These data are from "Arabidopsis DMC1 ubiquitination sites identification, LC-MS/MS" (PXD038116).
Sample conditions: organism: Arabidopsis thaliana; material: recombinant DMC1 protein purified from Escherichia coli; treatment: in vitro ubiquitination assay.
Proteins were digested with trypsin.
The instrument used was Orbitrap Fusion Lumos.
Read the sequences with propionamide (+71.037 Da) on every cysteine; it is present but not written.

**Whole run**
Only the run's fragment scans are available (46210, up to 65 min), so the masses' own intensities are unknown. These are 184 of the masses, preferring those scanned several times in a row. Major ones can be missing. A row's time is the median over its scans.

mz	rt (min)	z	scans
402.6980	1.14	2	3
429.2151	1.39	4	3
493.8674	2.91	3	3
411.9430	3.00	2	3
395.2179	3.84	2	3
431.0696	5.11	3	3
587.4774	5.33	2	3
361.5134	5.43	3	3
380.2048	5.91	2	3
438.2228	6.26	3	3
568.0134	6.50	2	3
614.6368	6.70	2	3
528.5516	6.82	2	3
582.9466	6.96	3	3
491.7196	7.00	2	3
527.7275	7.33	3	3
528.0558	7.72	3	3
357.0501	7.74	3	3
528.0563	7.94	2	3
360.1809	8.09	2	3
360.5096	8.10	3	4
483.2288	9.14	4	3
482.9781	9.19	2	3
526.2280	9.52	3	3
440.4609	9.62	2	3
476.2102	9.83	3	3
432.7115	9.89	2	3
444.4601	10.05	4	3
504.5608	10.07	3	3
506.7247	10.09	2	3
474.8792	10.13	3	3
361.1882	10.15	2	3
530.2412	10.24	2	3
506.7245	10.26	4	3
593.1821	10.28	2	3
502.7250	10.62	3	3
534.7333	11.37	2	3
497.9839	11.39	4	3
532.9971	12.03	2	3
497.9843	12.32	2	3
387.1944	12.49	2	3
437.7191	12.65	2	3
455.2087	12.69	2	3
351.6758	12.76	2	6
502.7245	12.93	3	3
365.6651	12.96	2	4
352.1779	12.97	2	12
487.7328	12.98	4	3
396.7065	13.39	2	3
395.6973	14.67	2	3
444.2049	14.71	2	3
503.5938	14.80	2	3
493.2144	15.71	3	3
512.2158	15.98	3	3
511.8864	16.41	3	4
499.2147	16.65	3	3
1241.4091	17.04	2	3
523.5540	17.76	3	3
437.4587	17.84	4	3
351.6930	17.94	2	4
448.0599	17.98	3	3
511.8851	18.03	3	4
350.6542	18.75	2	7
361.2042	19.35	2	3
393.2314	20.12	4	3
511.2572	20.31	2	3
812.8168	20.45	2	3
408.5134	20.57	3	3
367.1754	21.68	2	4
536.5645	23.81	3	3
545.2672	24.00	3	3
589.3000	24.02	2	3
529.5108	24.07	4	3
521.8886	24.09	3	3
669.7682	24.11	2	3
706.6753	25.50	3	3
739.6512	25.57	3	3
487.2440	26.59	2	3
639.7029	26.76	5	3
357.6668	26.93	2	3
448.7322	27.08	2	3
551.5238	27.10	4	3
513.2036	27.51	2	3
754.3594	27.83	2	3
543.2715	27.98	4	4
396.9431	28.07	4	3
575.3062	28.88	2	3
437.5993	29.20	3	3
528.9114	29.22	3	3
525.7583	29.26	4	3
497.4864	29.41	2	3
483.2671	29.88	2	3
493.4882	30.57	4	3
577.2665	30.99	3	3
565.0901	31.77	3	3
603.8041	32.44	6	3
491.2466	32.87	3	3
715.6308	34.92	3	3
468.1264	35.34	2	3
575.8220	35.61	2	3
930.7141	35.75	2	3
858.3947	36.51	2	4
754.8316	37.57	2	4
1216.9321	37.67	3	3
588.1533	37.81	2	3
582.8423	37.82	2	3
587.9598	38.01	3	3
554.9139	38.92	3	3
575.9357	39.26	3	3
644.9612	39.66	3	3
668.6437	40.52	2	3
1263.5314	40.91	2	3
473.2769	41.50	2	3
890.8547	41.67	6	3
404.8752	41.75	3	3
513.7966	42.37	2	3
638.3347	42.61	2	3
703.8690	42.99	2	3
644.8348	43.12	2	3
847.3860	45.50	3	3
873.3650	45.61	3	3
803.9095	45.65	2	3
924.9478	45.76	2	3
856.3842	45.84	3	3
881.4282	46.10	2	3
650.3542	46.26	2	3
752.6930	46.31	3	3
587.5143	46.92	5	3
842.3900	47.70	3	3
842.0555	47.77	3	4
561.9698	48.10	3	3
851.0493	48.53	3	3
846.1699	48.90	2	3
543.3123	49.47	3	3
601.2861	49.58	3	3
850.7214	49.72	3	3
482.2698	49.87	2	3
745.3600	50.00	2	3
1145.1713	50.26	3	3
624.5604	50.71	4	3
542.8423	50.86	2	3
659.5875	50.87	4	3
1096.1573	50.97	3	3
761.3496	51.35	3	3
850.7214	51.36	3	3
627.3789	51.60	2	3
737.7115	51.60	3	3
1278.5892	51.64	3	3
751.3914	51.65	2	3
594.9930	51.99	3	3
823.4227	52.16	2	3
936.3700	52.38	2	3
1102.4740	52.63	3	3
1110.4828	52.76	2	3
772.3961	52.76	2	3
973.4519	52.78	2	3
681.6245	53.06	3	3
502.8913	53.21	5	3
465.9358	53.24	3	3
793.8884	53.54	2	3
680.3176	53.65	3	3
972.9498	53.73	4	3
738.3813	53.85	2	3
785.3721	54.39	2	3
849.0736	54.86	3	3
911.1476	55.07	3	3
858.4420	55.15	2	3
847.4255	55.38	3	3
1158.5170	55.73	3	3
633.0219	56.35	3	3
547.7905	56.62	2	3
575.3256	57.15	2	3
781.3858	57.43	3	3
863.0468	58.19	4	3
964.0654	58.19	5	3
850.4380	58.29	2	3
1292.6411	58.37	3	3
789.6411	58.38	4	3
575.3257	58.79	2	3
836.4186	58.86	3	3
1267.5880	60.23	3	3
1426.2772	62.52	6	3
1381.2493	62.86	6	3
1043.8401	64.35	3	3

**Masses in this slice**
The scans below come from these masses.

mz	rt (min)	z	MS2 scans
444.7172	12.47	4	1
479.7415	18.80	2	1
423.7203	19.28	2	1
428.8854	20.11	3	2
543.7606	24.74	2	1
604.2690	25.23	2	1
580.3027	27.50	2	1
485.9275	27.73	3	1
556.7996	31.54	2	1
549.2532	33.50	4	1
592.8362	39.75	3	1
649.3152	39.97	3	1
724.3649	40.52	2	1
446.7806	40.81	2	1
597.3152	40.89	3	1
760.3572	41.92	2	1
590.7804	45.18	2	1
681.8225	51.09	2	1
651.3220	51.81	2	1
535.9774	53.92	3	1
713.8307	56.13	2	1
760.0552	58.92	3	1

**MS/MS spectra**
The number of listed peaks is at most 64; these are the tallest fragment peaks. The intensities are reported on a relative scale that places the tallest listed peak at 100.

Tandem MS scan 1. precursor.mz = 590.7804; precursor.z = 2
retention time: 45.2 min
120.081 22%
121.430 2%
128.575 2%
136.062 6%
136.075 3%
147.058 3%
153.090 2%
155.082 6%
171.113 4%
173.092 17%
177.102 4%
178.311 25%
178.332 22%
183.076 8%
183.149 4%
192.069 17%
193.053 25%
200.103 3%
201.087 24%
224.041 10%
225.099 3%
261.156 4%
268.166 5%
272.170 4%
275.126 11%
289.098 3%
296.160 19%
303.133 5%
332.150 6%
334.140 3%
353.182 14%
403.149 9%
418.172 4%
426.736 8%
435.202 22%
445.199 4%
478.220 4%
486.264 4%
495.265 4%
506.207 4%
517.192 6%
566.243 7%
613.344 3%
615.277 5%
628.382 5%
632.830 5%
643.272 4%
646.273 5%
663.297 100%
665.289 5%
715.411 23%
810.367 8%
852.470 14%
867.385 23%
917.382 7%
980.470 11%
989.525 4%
Candidate: EALGFPMCNK
How sure: 99%
Peak assignments: 120.081 -> imm(F); 171.113 -> int. LG; 173.092 -> a2; 183.076 -> b2-H2O; 201.087 -> b2; 261.156 -> y2; 289.098 -> int. CN; 296.160 -> b3-H2O; 332.150 -> y5²⁺; 353.182 -> b4-H2O; 403.149 -> int. PMC; 418.172 -> y3-NH3; 435.202 -> y3; 517.192 -> int. PMCN; 566.243 -> y4; 646.273 -> y5-NH3; 663.297 -> y5; 810.367 -> y6; 867.385 -> y7; 980.470 -> y8

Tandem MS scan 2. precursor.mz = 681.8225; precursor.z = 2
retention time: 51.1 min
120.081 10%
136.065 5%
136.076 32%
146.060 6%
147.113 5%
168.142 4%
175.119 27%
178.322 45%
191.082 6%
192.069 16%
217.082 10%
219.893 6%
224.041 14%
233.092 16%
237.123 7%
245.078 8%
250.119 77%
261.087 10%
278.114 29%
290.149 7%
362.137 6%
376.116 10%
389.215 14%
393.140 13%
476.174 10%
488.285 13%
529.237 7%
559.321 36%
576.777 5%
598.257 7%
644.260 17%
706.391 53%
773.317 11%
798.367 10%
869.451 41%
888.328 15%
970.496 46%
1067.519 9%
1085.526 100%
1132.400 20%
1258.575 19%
Candidate: NYDTYFAVVDR
How sure: 99%
Peak assignments: 120.081 -> imm(F); 136.076 -> imm(Y); 175.119 -> y1; 217.082 -> int. DT; 250.119 -> a2; 261.087 -> b2-NH3; 278.114 -> b2; 290.149 -> y2; 376.116 -> b3-NH3; 389.215 -> y3; 393.140 -> b3; 476.174 -> b4-H2O; 488.285 -> y4; 559.321 -> y5; 706.391 -> y6; 869.451 -> y7; 970.496 -> y8; 1067.519 -> y9-H2O; 1085.526 -> y9

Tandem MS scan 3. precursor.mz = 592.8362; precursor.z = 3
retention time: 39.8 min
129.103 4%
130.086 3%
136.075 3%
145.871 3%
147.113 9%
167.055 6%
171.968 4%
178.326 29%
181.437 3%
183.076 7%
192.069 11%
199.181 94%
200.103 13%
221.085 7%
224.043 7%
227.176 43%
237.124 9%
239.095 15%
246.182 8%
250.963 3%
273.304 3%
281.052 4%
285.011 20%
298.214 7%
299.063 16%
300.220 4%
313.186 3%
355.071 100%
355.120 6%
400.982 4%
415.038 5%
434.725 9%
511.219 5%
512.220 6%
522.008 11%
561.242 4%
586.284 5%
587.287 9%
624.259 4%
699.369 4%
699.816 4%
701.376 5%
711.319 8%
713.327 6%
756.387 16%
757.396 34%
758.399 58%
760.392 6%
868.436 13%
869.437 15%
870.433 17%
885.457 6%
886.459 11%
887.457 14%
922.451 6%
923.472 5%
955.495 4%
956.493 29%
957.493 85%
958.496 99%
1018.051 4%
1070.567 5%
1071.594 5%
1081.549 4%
Candidate: not identified

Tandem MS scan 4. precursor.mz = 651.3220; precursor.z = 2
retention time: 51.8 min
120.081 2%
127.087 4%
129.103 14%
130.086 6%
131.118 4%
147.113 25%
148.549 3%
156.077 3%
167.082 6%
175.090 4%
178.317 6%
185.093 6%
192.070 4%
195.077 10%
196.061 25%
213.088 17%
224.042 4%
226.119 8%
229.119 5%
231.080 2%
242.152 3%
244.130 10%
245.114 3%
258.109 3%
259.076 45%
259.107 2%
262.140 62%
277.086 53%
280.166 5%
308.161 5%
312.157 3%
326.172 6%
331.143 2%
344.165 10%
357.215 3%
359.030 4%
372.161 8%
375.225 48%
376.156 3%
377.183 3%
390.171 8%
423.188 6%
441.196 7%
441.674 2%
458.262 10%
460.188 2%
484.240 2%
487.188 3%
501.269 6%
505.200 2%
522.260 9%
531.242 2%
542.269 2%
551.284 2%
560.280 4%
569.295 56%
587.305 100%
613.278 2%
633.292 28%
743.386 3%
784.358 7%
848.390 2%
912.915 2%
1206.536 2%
Candidate: none found

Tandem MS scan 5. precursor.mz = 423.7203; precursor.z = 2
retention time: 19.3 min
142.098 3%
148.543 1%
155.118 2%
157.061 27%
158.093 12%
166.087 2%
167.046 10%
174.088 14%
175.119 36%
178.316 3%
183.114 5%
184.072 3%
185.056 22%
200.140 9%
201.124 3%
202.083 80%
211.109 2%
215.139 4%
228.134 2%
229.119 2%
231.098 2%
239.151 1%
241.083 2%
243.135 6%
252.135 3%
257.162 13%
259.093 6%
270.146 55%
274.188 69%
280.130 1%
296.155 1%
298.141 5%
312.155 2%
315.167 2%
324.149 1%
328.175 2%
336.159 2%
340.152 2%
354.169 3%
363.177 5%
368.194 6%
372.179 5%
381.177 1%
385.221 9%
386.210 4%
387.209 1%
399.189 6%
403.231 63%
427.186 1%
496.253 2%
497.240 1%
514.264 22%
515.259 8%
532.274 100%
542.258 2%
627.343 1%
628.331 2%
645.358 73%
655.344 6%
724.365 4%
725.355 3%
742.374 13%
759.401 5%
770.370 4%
Candidate: SNIEEVR
How sure: 95%
Peak assignments: 158.093 -> y1-NH3; 174.088 -> a2; 175.119 -> y1; 184.072 -> b2-H2O; 185.056 -> b2-NH3; 200.140 -> int. NI-CO; 201.124 -> int. EV-CO; 202.083 -> b2; 211.109 -> int. EV-H2O; 215.139 -> int. IE-CO; 228.134 -> int. NI; 229.119 -> int. EV; 231.098 -> int. EE-CO; 241.083 -> int. EE-H2O; 243.135 -> int. IE; 257.162 -> y2-NH3; 259.093 -> int. EE; 274.188 -> y2; 298.141 -> b3-NH3; 315.167 -> b3; 354.169 -> int. IEE-H2O; 372.179 -> int. IEE; 385.221 -> y3-H2O; 403.231 -> y3; 427.186 -> b4-NH3; 514.264 -> y4-H2O; 532.274 -> y4; 627.343 -> y5-H2O; 628.331 -> y5-NH3; 645.358 -> y5; 742.374 -> y6-NH3; 759.401 -> y6

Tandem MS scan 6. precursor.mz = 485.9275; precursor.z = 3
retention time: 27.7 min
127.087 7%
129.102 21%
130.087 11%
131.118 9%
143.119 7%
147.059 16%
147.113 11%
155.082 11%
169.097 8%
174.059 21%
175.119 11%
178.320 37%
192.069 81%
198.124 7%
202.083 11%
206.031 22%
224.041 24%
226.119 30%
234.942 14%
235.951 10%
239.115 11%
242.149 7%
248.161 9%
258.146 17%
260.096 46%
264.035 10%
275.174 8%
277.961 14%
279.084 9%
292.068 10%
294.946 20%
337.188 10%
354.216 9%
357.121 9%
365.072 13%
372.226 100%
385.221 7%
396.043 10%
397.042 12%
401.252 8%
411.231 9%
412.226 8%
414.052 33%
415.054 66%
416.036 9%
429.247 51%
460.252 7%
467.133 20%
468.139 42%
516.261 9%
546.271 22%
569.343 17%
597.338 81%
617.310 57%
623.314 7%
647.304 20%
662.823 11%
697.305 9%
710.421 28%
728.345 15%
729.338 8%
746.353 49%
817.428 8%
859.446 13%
Candidate: KSNVPALEACPQK
How sure: 99%
Peak assignments: 129.102 -> y1-H2O; 130.087 -> y1-NH3; 147.113 -> y1; 198.124 -> b2-H2O; 258.146 -> y2-NH3; 275.174 -> y2; 354.216 -> y3-H2O; 372.226 -> y3; 401.252 -> a4; 429.247 -> b4; 546.271 -> y4; 569.343 -> a6; 597.338 -> b6; 617.310 -> y5; 710.421 -> b7; 728.345 -> y6-H2O; 746.353 -> y6; 859.446 -> y7

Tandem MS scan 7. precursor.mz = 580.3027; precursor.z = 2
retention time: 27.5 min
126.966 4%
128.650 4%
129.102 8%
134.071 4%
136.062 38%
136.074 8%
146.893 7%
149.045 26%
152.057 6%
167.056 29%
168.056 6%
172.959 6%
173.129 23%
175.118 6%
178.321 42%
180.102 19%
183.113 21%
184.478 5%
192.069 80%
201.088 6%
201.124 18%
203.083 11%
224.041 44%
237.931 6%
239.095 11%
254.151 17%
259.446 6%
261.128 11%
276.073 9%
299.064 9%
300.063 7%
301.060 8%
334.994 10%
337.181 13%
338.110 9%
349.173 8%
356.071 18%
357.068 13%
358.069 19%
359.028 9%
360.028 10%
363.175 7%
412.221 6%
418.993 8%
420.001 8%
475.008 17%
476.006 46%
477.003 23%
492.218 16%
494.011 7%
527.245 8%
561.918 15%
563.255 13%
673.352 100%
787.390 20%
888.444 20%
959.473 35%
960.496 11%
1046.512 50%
Candidate: ISATNPGGLSDK
How sure: 99%
Peak assignments: 129.102 -> y1-H2O; 173.129 -> a2; 183.113 -> b2-H2O; 201.124 -> b2; 254.151 -> b3-H2O; 337.181 -> y7²⁺; 349.173 -> y3; 412.221 -> int. PGGLS; 527.245 -> int. PGGLSD; 673.352 -> y7; 787.390 -> y8; 888.444 -> y9; 959.473 -> y10; 1046.512 -> y11

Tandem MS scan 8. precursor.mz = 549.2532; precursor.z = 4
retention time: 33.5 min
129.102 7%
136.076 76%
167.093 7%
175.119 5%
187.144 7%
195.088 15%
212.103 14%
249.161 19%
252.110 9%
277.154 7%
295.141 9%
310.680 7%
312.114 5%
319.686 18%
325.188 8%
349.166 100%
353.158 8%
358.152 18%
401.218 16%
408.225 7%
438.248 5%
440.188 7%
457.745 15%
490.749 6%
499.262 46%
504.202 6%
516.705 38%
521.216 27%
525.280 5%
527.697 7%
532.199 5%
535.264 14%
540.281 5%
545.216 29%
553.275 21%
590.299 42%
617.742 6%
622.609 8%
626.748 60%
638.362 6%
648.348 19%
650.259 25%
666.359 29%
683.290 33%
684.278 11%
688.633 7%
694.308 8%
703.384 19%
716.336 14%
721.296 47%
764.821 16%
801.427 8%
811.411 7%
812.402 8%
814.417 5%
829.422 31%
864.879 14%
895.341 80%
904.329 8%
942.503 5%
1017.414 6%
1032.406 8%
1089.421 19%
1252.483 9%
Candidate: LTNHSLYLYGHCAEGDCR
How sure: 99%
Peak assignments: 136.076 -> imm(Y); 167.093 -> int. GH-CO; 175.119 -> y1; 187.144 -> a2; 195.088 -> int. GH; 249.161 -> int. LY-CO; 252.110 -> int. NH; 277.154 -> int. LY; 312.114 -> int. HC; 349.166 -> y2; 353.158 -> int. TNH; 358.152 -> int. YGH; 440.188 -> int. TNHS; 516.705 -> y8²⁺; 521.216 -> y4; 525.280 -> a5; 532.199 -> int. YGHC; 535.264 -> b5-H2O; 545.216 -> y9²⁺; 553.275 -> b5; 617.742 -> y10-H2O²⁺; 622.609 -> y15³⁺; 626.748 -> y10²⁺; 638.362 -> a6; 648.348 -> b6-H2O; 650.259 -> y5; 666.359 -> b6; 683.290 -> y11²⁺; 694.308 -> y17³⁺; 721.296 -> y6; 764.821 -> y12²⁺; 801.427 -> a7; 811.411 -> b7-H2O; 812.402 -> b7-NH3; 829.422 -> b7; 864.879 -> y14²⁺; 895.341 -> y7; 942.503 -> b8; 1032.406 -> y8; 1089.421 -> y9; 1252.483 -> y10

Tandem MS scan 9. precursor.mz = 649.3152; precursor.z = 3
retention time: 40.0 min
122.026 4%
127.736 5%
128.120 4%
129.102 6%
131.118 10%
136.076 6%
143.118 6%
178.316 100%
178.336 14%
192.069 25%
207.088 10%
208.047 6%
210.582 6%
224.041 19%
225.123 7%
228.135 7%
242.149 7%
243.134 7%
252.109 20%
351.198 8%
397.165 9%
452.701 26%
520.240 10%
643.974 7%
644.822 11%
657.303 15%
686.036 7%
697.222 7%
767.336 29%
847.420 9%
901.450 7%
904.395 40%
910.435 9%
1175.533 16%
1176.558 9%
Candidate: HNYLEISAIHNEEGYR with an M+1 precursor
How sure: 90%
Peak assignments: 136.076 -> imm(Y); 252.109 -> b2; 397.165 -> b3-H2O; 452.701 -> y7²⁺; 520.240 -> int. NYLE; 644.822 -> y11²⁺; 657.303 -> b5; 767.336 -> y6; 847.420 -> y14²⁺; 904.395 -> y7

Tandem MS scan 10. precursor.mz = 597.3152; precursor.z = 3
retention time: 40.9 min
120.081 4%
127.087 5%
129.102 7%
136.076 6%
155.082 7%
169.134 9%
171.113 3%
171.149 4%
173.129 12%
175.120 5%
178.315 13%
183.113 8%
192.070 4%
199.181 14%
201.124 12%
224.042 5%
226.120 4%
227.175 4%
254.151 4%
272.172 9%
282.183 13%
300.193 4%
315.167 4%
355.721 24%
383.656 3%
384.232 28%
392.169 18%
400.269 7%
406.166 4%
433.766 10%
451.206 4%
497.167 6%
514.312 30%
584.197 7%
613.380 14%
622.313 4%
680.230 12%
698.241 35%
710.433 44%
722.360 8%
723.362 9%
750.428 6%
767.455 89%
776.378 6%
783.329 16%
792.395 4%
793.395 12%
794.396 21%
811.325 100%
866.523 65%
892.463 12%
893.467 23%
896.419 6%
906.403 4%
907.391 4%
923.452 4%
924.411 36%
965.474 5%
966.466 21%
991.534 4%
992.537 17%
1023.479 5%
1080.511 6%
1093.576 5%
Candidate: DEDHSNLIVGPVNKPR
How sure: 99%
Peak assignments: 127.087 -> int. GP-CO; 155.082 -> int. GP; 175.120 -> y1; 199.181 -> int. LI-CO; 227.175 -> int. LI; 254.151 -> int. VGP; 272.172 -> y2; 315.167 -> int. SNL; 355.721 -> y6²⁺; 384.232 -> y7²⁺; 400.269 -> y3; 406.166 -> b7²⁺; 433.766 -> y8²⁺; 497.167 -> b4; 514.312 -> y4; 584.197 -> b5; 613.380 -> y5; 680.230 -> b6-H2O; 698.241 -> b6; 710.433 -> y6; 750.428 -> y7-NH3; 767.455 -> y7; 783.329 -> a7; 811.325 -> b7; 866.523 -> y8; 896.419 -> a8; 906.403 -> b8-H2O; 907.391 -> b8-NH3; 924.411 -> b8; 1023.479 -> b9

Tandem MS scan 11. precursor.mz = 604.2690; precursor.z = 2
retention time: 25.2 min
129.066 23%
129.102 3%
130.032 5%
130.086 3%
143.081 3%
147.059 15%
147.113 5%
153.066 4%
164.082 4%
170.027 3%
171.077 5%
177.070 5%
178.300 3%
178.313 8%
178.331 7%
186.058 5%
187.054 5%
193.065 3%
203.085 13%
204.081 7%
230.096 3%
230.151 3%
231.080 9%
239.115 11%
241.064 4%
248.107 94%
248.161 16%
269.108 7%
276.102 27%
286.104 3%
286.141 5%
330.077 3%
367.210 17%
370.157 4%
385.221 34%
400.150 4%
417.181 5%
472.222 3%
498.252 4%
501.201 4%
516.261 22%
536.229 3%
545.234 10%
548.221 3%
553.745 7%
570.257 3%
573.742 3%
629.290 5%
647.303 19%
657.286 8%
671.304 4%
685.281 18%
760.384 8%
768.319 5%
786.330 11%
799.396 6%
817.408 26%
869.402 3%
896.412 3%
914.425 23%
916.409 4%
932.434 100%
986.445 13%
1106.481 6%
Candidate: none found

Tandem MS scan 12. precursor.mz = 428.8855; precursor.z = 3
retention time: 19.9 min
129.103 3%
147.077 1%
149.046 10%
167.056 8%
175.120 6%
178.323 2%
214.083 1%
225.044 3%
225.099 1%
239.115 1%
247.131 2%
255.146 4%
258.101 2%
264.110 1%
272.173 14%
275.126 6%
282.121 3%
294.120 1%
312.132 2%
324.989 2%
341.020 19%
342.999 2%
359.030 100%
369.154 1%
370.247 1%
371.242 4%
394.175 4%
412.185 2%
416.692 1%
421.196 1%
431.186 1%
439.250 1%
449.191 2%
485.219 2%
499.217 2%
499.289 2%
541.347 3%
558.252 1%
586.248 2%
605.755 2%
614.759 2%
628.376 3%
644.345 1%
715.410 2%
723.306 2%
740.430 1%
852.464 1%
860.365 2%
Candidate: KLQEAGIHTCN
How sure: 50%
Peak assignments: 264.110 -> y4-H2O²⁺; 370.247 -> b3; 439.250 -> b8²⁺; 449.191 -> y8-H2O²⁺; 499.289 -> b4; 740.430 -> b7

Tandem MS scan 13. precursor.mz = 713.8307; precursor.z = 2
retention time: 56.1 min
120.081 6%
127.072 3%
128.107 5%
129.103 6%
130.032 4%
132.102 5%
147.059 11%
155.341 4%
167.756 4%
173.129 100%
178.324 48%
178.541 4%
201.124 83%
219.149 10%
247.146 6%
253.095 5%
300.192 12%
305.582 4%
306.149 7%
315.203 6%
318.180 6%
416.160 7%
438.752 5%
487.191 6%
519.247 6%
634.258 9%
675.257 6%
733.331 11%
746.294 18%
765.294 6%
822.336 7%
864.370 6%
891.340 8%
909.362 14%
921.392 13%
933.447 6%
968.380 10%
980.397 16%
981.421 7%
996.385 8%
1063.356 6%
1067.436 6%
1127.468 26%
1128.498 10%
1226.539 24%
Candidate: TVVFAYHDMGCL
How sure: 99%
Peak assignments: 120.081 -> imm(F); 132.102 -> y1; 173.129 -> a2; 201.124 -> b2; 219.149 -> int. VF-CO; 247.146 -> int. VF; 253.095 -> int. HD; 300.192 -> b3; 306.149 -> y2; 318.180 -> int. VFA; 416.160 -> int. YHD; 487.191 -> int. AYHD; 746.294 -> y6; 909.362 -> y7; 933.447 -> b8; 980.397 -> y8; 1127.468 -> y9; 1226.539 -> y10

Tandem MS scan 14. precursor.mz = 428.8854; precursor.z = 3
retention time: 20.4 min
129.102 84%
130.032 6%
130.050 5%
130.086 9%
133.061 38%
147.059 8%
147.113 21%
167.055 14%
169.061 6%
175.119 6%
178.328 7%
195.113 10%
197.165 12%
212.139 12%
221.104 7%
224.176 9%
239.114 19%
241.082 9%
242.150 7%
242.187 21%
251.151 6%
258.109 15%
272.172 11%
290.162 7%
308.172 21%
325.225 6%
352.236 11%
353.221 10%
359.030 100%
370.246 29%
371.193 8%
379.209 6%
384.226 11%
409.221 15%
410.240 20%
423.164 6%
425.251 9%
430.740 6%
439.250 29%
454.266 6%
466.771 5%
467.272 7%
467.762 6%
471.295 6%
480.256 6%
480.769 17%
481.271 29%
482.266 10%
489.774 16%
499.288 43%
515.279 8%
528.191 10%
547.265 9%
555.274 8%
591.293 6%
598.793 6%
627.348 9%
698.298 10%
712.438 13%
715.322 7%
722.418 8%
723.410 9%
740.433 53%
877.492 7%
Candidate: KLQEAGIHTCN
How sure: 99%
Peak assignments: 133.061 -> y1; 224.176 -> b2-H2O; 242.150 -> int. AGI; 242.187 -> b2; 258.109 -> int. EAG; 308.172 -> int. GIH; 352.236 -> b3-H2O; 353.221 -> b3-NH3; 370.246 -> b3; 371.193 -> int. LQE; 379.209 -> int. AGIH; 409.221 -> int. GIHT; 430.740 -> b8-NH3²⁺; 439.250 -> b8²⁺; 471.295 -> a4; 480.769 -> b9-H2O²⁺; 482.266 -> b4-NH3; 489.774 -> b9²⁺; 499.288 -> b4; 528.191 -> y4-NH3; 627.348 -> b6; 698.298 -> y6-NH3; 712.438 -> a7; 715.322 -> y6; 722.418 -> b7-H2O; 723.410 -> b7-NH3; 740.433 -> b7; 877.492 -> b8

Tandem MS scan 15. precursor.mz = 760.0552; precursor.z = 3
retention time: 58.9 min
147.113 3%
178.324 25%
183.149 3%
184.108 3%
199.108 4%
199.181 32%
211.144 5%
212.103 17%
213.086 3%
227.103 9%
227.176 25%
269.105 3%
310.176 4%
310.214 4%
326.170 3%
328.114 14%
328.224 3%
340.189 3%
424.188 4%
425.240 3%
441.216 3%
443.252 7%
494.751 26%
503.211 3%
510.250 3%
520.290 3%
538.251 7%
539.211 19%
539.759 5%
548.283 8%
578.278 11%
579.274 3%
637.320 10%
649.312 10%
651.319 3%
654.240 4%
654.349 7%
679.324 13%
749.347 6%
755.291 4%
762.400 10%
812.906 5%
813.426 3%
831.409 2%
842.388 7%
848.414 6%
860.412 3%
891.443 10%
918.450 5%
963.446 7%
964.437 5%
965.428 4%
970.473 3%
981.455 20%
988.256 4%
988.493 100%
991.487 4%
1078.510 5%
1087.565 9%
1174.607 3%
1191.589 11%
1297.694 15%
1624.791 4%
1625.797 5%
Candidate: LLTDPNPDDPLVPEIAHMYK
How sure: 99%
Peak assignments: 147.113 -> y1; 183.149 -> int. PL-CO; 184.108 -> int. PN-CO; 199.108 -> int. PE-CO; 199.181 -> a2; 211.144 -> int. PL; 212.103 -> int. PN; 213.086 -> int. DP; 227.103 -> int. PE; 227.176 -> b2; 269.105 -> int. HM; 310.176 -> y2; 310.214 -> b3-H2O; 326.170 -> int. DPL; 328.114 -> int. PDD; 328.224 -> b3; 340.189 -> int. PEI; 424.188 -> y3-NH3; 425.240 -> b4-H2O; 441.216 -> y3; 443.252 -> b4; 494.751 -> y8²⁺; 503.211 -> int. AHMY; 538.251 -> int. PDDPL; 539.211 -> int. PNPDD; 548.283 -> int. PEIAH; 578.278 -> y4; 637.320 -> b6-NH3; 649.312 -> y5; 654.349 -> b6; 679.324 -> int. PEIAHM; 762.400 -> y6; 812.906 -> y14²⁺; 848.414 -> b8-H2O; 891.443 -> y7; 918.450 -> y16²⁺; 963.446 -> b9-H2O; 964.437 -> b9-NH3; 970.473 -> y8-H2O; 981.455 -> b9; 988.493 -> y8; 1078.510 -> b10; 1087.565 -> y9; 1191.589 -> b11; 1297.694 -> y11; 1624.791 -> y14; 1625.797 -> y14 iso1

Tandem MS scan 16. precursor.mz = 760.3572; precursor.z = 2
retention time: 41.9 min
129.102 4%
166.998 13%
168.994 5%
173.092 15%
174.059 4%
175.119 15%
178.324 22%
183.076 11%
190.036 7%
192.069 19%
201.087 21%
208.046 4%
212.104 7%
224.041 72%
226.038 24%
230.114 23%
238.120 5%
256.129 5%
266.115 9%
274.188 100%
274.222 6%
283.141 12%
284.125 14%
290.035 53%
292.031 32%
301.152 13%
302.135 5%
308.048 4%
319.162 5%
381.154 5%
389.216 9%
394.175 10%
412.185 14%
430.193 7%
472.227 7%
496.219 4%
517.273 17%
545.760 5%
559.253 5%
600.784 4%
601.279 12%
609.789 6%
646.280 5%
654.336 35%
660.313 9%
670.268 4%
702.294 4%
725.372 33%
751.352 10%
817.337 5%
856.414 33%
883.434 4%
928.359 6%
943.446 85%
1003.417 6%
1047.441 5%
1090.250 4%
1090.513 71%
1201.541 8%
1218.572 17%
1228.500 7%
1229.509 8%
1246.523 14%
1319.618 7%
Candidate: EATQFSMAHQDVR
How sure: 99%
Peak assignments: 173.092 -> a2; 175.119 -> y1; 183.076 -> b2-H2O; 201.087 -> b2; 212.104 -> int. TQ-H2O; 230.114 -> int. TQ; 274.188 -> y2; 283.141 -> int. ATQ-H2O; 284.125 -> b3-H2O; 301.152 -> int. ATQ; 302.135 -> b3; 381.154 -> int. HQD; 389.216 -> y3; 412.185 -> b4-H2O; 430.193 -> b4; 472.227 -> y8²⁺; 517.273 -> y4; 545.760 -> y9²⁺; 559.253 -> b5-H2O; 600.784 -> y10-H2O²⁺; 601.279 -> y10-NH3²⁺; 609.789 -> y10²⁺; 646.280 -> b6-H2O; 654.336 -> y5; 660.313 -> y11²⁺; 725.372 -> y6; 751.352 -> prec-H2O²⁺; 856.414 -> y7; 943.446 -> y8; 1090.513 -> y9; 1201.541 -> y10-NH3; 1218.572 -> y10; 1228.500 -> b11-H2O; 1229.509 -> b11-H2O iso1; 1246.523 -> b11; 1319.618 -> y11

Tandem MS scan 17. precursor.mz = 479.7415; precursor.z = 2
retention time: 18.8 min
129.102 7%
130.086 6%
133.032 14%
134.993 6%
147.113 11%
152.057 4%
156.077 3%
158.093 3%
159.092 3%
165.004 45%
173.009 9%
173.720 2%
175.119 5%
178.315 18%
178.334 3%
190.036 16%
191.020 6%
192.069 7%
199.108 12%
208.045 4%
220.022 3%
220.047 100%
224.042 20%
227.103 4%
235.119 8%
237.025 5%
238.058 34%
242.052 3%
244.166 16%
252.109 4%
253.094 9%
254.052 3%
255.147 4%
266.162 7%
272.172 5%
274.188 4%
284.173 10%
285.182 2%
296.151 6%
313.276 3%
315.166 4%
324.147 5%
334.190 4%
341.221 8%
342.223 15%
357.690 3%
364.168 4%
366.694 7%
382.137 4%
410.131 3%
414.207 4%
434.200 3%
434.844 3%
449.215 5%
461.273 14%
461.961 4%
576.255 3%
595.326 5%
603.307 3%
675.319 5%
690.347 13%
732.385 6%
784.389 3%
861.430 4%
Candidate: PEHDPVHK
How sure: 75%
Peak assignments: 129.102 -> y1-H2O; 130.086 -> y1-NH3; 147.113 -> y1; 199.108 -> a2; 227.103 -> b2; 266.162 -> y2-H2O; 284.173 -> y2; 357.690 -> y6-H2O²⁺; 364.168 -> b3; 366.694 -> y6²⁺; 576.255 -> b5; 595.326 -> y5; 675.319 -> b6; 732.385 -> y6; 861.430 -> y7

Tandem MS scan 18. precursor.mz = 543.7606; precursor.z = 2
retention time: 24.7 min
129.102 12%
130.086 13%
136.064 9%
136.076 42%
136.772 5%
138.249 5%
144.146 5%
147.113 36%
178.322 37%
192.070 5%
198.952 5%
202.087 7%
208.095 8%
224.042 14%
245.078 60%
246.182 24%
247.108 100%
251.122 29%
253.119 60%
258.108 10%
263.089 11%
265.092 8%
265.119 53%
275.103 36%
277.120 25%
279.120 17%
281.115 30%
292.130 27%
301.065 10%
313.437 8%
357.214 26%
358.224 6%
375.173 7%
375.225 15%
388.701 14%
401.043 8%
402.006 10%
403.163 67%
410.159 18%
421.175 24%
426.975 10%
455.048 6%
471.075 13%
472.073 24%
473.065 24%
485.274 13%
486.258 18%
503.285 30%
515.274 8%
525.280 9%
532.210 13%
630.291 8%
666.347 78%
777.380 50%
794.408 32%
Candidate: EYQYQEVK
How sure: 99%
Peak assignments: 129.102 -> y1-H2O; 130.086 -> y1-NH3; 136.076 -> imm(Y); 147.113 -> y1; 246.182 -> y2; 258.108 -> int. QE; 265.119 -> a2; 275.103 -> b2-H2O; 292.130 -> int. YQ; 357.214 -> y3-H2O; 375.225 -> y3; 388.701 -> y6-H2O²⁺; 403.163 -> b3-H2O; 421.175 -> b3; 485.274 -> y4-H2O; 486.258 -> y4-NH3; 503.285 -> y4; 666.347 -> y5; 777.380 -> y6-NH3; 794.408 -> y6

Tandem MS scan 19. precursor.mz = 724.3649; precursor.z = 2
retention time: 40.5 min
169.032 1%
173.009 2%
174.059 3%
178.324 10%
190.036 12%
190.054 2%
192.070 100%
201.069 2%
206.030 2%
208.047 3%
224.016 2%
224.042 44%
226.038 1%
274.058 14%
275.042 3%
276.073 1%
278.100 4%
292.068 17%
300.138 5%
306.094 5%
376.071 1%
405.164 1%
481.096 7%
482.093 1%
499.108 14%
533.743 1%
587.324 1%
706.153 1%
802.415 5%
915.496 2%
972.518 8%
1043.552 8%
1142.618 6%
Candidate: MCVAGLNTANVQR
How sure: 90%
Peak assignments: 278.100 -> a2; 306.094 -> b2; 405.164 -> b3; 587.324 -> y5; 802.415 -> y7; 915.496 -> y8; 972.518 -> y9; 1043.552 -> y10; 1142.618 -> y11

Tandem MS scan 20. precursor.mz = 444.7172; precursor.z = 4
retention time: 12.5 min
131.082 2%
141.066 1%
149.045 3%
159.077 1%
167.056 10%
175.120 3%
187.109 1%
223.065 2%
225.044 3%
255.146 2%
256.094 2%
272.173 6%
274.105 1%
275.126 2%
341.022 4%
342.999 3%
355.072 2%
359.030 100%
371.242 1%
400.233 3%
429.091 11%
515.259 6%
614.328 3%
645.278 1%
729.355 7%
Candidate: NSPNTMLGSTMSSPVPR
How sure: 35%
Not ruled out: M[Oxidation]SHIQRETSCSRPR with an M+1 precursor, 25%
Peak assignments (top candidate): 175.120 -> y1; 255.146 -> y2-NH3; 272.173 -> y2; 371.242 -> y3; 645.278 -> b6

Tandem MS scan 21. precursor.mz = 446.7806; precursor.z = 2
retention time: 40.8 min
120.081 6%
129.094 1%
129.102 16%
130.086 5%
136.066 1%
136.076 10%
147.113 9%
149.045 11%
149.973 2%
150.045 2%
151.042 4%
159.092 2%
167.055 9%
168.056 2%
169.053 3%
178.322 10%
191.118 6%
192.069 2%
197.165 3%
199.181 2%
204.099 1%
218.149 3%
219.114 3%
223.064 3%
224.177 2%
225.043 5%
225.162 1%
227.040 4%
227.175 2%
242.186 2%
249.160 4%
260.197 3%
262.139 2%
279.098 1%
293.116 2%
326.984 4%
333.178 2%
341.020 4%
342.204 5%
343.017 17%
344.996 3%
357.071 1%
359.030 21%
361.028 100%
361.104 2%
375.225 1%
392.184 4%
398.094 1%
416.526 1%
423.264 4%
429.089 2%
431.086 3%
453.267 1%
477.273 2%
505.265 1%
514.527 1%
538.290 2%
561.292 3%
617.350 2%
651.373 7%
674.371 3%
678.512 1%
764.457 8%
Candidate: KIIDYIK
How sure: 95%
Peak assignments: 129.102 -> y1-H2O; 130.086 -> y1-NH3; 136.076 -> imm(Y); 147.113 -> y1; 224.177 -> b2-H2O; 225.162 -> b2-NH3; 242.186 -> b2; 260.197 -> y2; 423.264 -> y3; 453.267 -> b4-NH3; 538.290 -> y4; 651.373 -> y5; 764.457 -> y6

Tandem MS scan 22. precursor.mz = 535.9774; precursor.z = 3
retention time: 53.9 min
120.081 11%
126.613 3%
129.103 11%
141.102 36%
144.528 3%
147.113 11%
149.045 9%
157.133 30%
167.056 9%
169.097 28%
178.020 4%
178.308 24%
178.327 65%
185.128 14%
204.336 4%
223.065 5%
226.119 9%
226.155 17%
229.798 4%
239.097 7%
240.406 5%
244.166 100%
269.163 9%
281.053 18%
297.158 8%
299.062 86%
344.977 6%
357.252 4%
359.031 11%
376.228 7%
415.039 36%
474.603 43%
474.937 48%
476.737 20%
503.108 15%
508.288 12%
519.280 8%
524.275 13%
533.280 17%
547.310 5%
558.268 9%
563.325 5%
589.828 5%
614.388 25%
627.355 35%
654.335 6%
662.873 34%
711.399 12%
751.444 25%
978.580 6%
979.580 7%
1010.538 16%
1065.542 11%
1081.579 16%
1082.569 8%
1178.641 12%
Candidate: LAPAGAFNLHGSLLPK
How sure: 99%
Peak assignments: 120.081 -> imm(F); 129.103 -> y1-H2O; 147.113 -> y1; 157.133 -> a2; 185.128 -> b2; 226.119 -> int. PAG; 226.155 -> y2-H2O; 244.166 -> y2; 297.158 -> int. APAG; 357.252 -> y3; 376.228 -> y7²⁺; 474.603 -> y14³⁺; 474.937 -> y14³⁺ iso1; 558.268 -> int. PAGAFN; 563.325 -> y10²⁺; 614.388 -> y6; 627.355 -> y12²⁺; 662.873 -> y13²⁺; 711.399 -> y14²⁺; 751.444 -> y7; 978.580 -> y9

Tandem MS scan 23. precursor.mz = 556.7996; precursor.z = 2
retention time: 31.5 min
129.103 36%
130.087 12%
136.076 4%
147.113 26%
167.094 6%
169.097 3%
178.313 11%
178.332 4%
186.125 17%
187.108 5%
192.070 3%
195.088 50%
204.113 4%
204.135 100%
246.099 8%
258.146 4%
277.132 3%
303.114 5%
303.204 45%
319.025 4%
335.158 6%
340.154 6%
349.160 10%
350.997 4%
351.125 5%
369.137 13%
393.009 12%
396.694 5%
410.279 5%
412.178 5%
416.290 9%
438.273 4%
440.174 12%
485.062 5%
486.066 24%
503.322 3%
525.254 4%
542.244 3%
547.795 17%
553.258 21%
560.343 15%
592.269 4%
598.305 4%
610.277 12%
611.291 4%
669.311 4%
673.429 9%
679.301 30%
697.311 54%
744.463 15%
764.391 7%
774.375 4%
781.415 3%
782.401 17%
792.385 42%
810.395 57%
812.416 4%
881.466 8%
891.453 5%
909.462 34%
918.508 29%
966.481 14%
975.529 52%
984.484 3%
Candidate: HGCALGSIVGK
How sure: 50%
Not ruled out: HGCALGSLVGK, 50%
Peak assignments (top candidate): 129.103 -> y1-H2O; 130.087 -> y1-NH3; 147.113 -> y1; 167.094 -> a2; 186.125 -> y2-H2O; 187.108 -> y2-NH3; 195.088 -> b2; 204.135 -> y2; 258.146 -> int. LGS; 277.132 -> b5²⁺; 303.114 -> int. GCA; 303.204 -> y3; 340.154 -> b7-H2O²⁺; 349.160 -> b7²⁺; 351.125 -> b3-H2O; 369.137 -> b3; 396.694 -> b8-H2O²⁺; 412.178 -> a4; 416.290 -> y4; 440.174 -> b4; 503.322 -> y5; 547.795 -> prec-H2O²⁺; 553.258 -> b5; 560.343 -> y6; 592.269 -> b6-H2O; 610.277 -> b6; 673.429 -> y7; 679.301 -> b7-H2O; 697.311 -> b7; 744.463 -> y8; 782.401 -> a8; 792.385 -> b8-H2O; 810.395 -> b8; 881.466 -> a9; 891.453 -> b9-H2O; 909.462 -> b9; 918.508 -> y9; 966.481 -> b10; 975.529 -> y10

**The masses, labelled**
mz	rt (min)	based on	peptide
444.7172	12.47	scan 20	NSPNTMLGSTMSSPVPR (only a guess)
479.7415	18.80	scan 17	PEHDPVHK (uncertain)
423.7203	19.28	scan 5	SNIEEVR
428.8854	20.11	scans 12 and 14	KLQEAGIHTCN
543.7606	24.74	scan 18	EYQYQEVK
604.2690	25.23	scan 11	unknown
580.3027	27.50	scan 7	ISATNPGGLSDK
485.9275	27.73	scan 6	KSNVPALEACPQK
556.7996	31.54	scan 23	HGCALGSIVGK (I or L uncertain)
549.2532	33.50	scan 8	LTNHSLYLYGHCAEGDCR
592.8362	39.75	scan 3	unknown
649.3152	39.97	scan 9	HNYLEISAIHNEEGYR with an M+1 precursor
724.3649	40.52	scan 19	MCVAGLNTANVQR
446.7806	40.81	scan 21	KIIDYIK
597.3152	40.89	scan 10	DEDHSNLIVGPVNKPR
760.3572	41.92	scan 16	EATQFSMAHQDVR
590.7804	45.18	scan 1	EALGFPMCNK
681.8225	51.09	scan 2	NYDTYFAVVDR
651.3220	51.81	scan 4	unknown
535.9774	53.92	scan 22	LAPAGAFNLHGSLLPK
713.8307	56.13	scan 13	TVVFAYHDMGCL
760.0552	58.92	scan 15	LLTDPNPDDPLVPEIAHMYK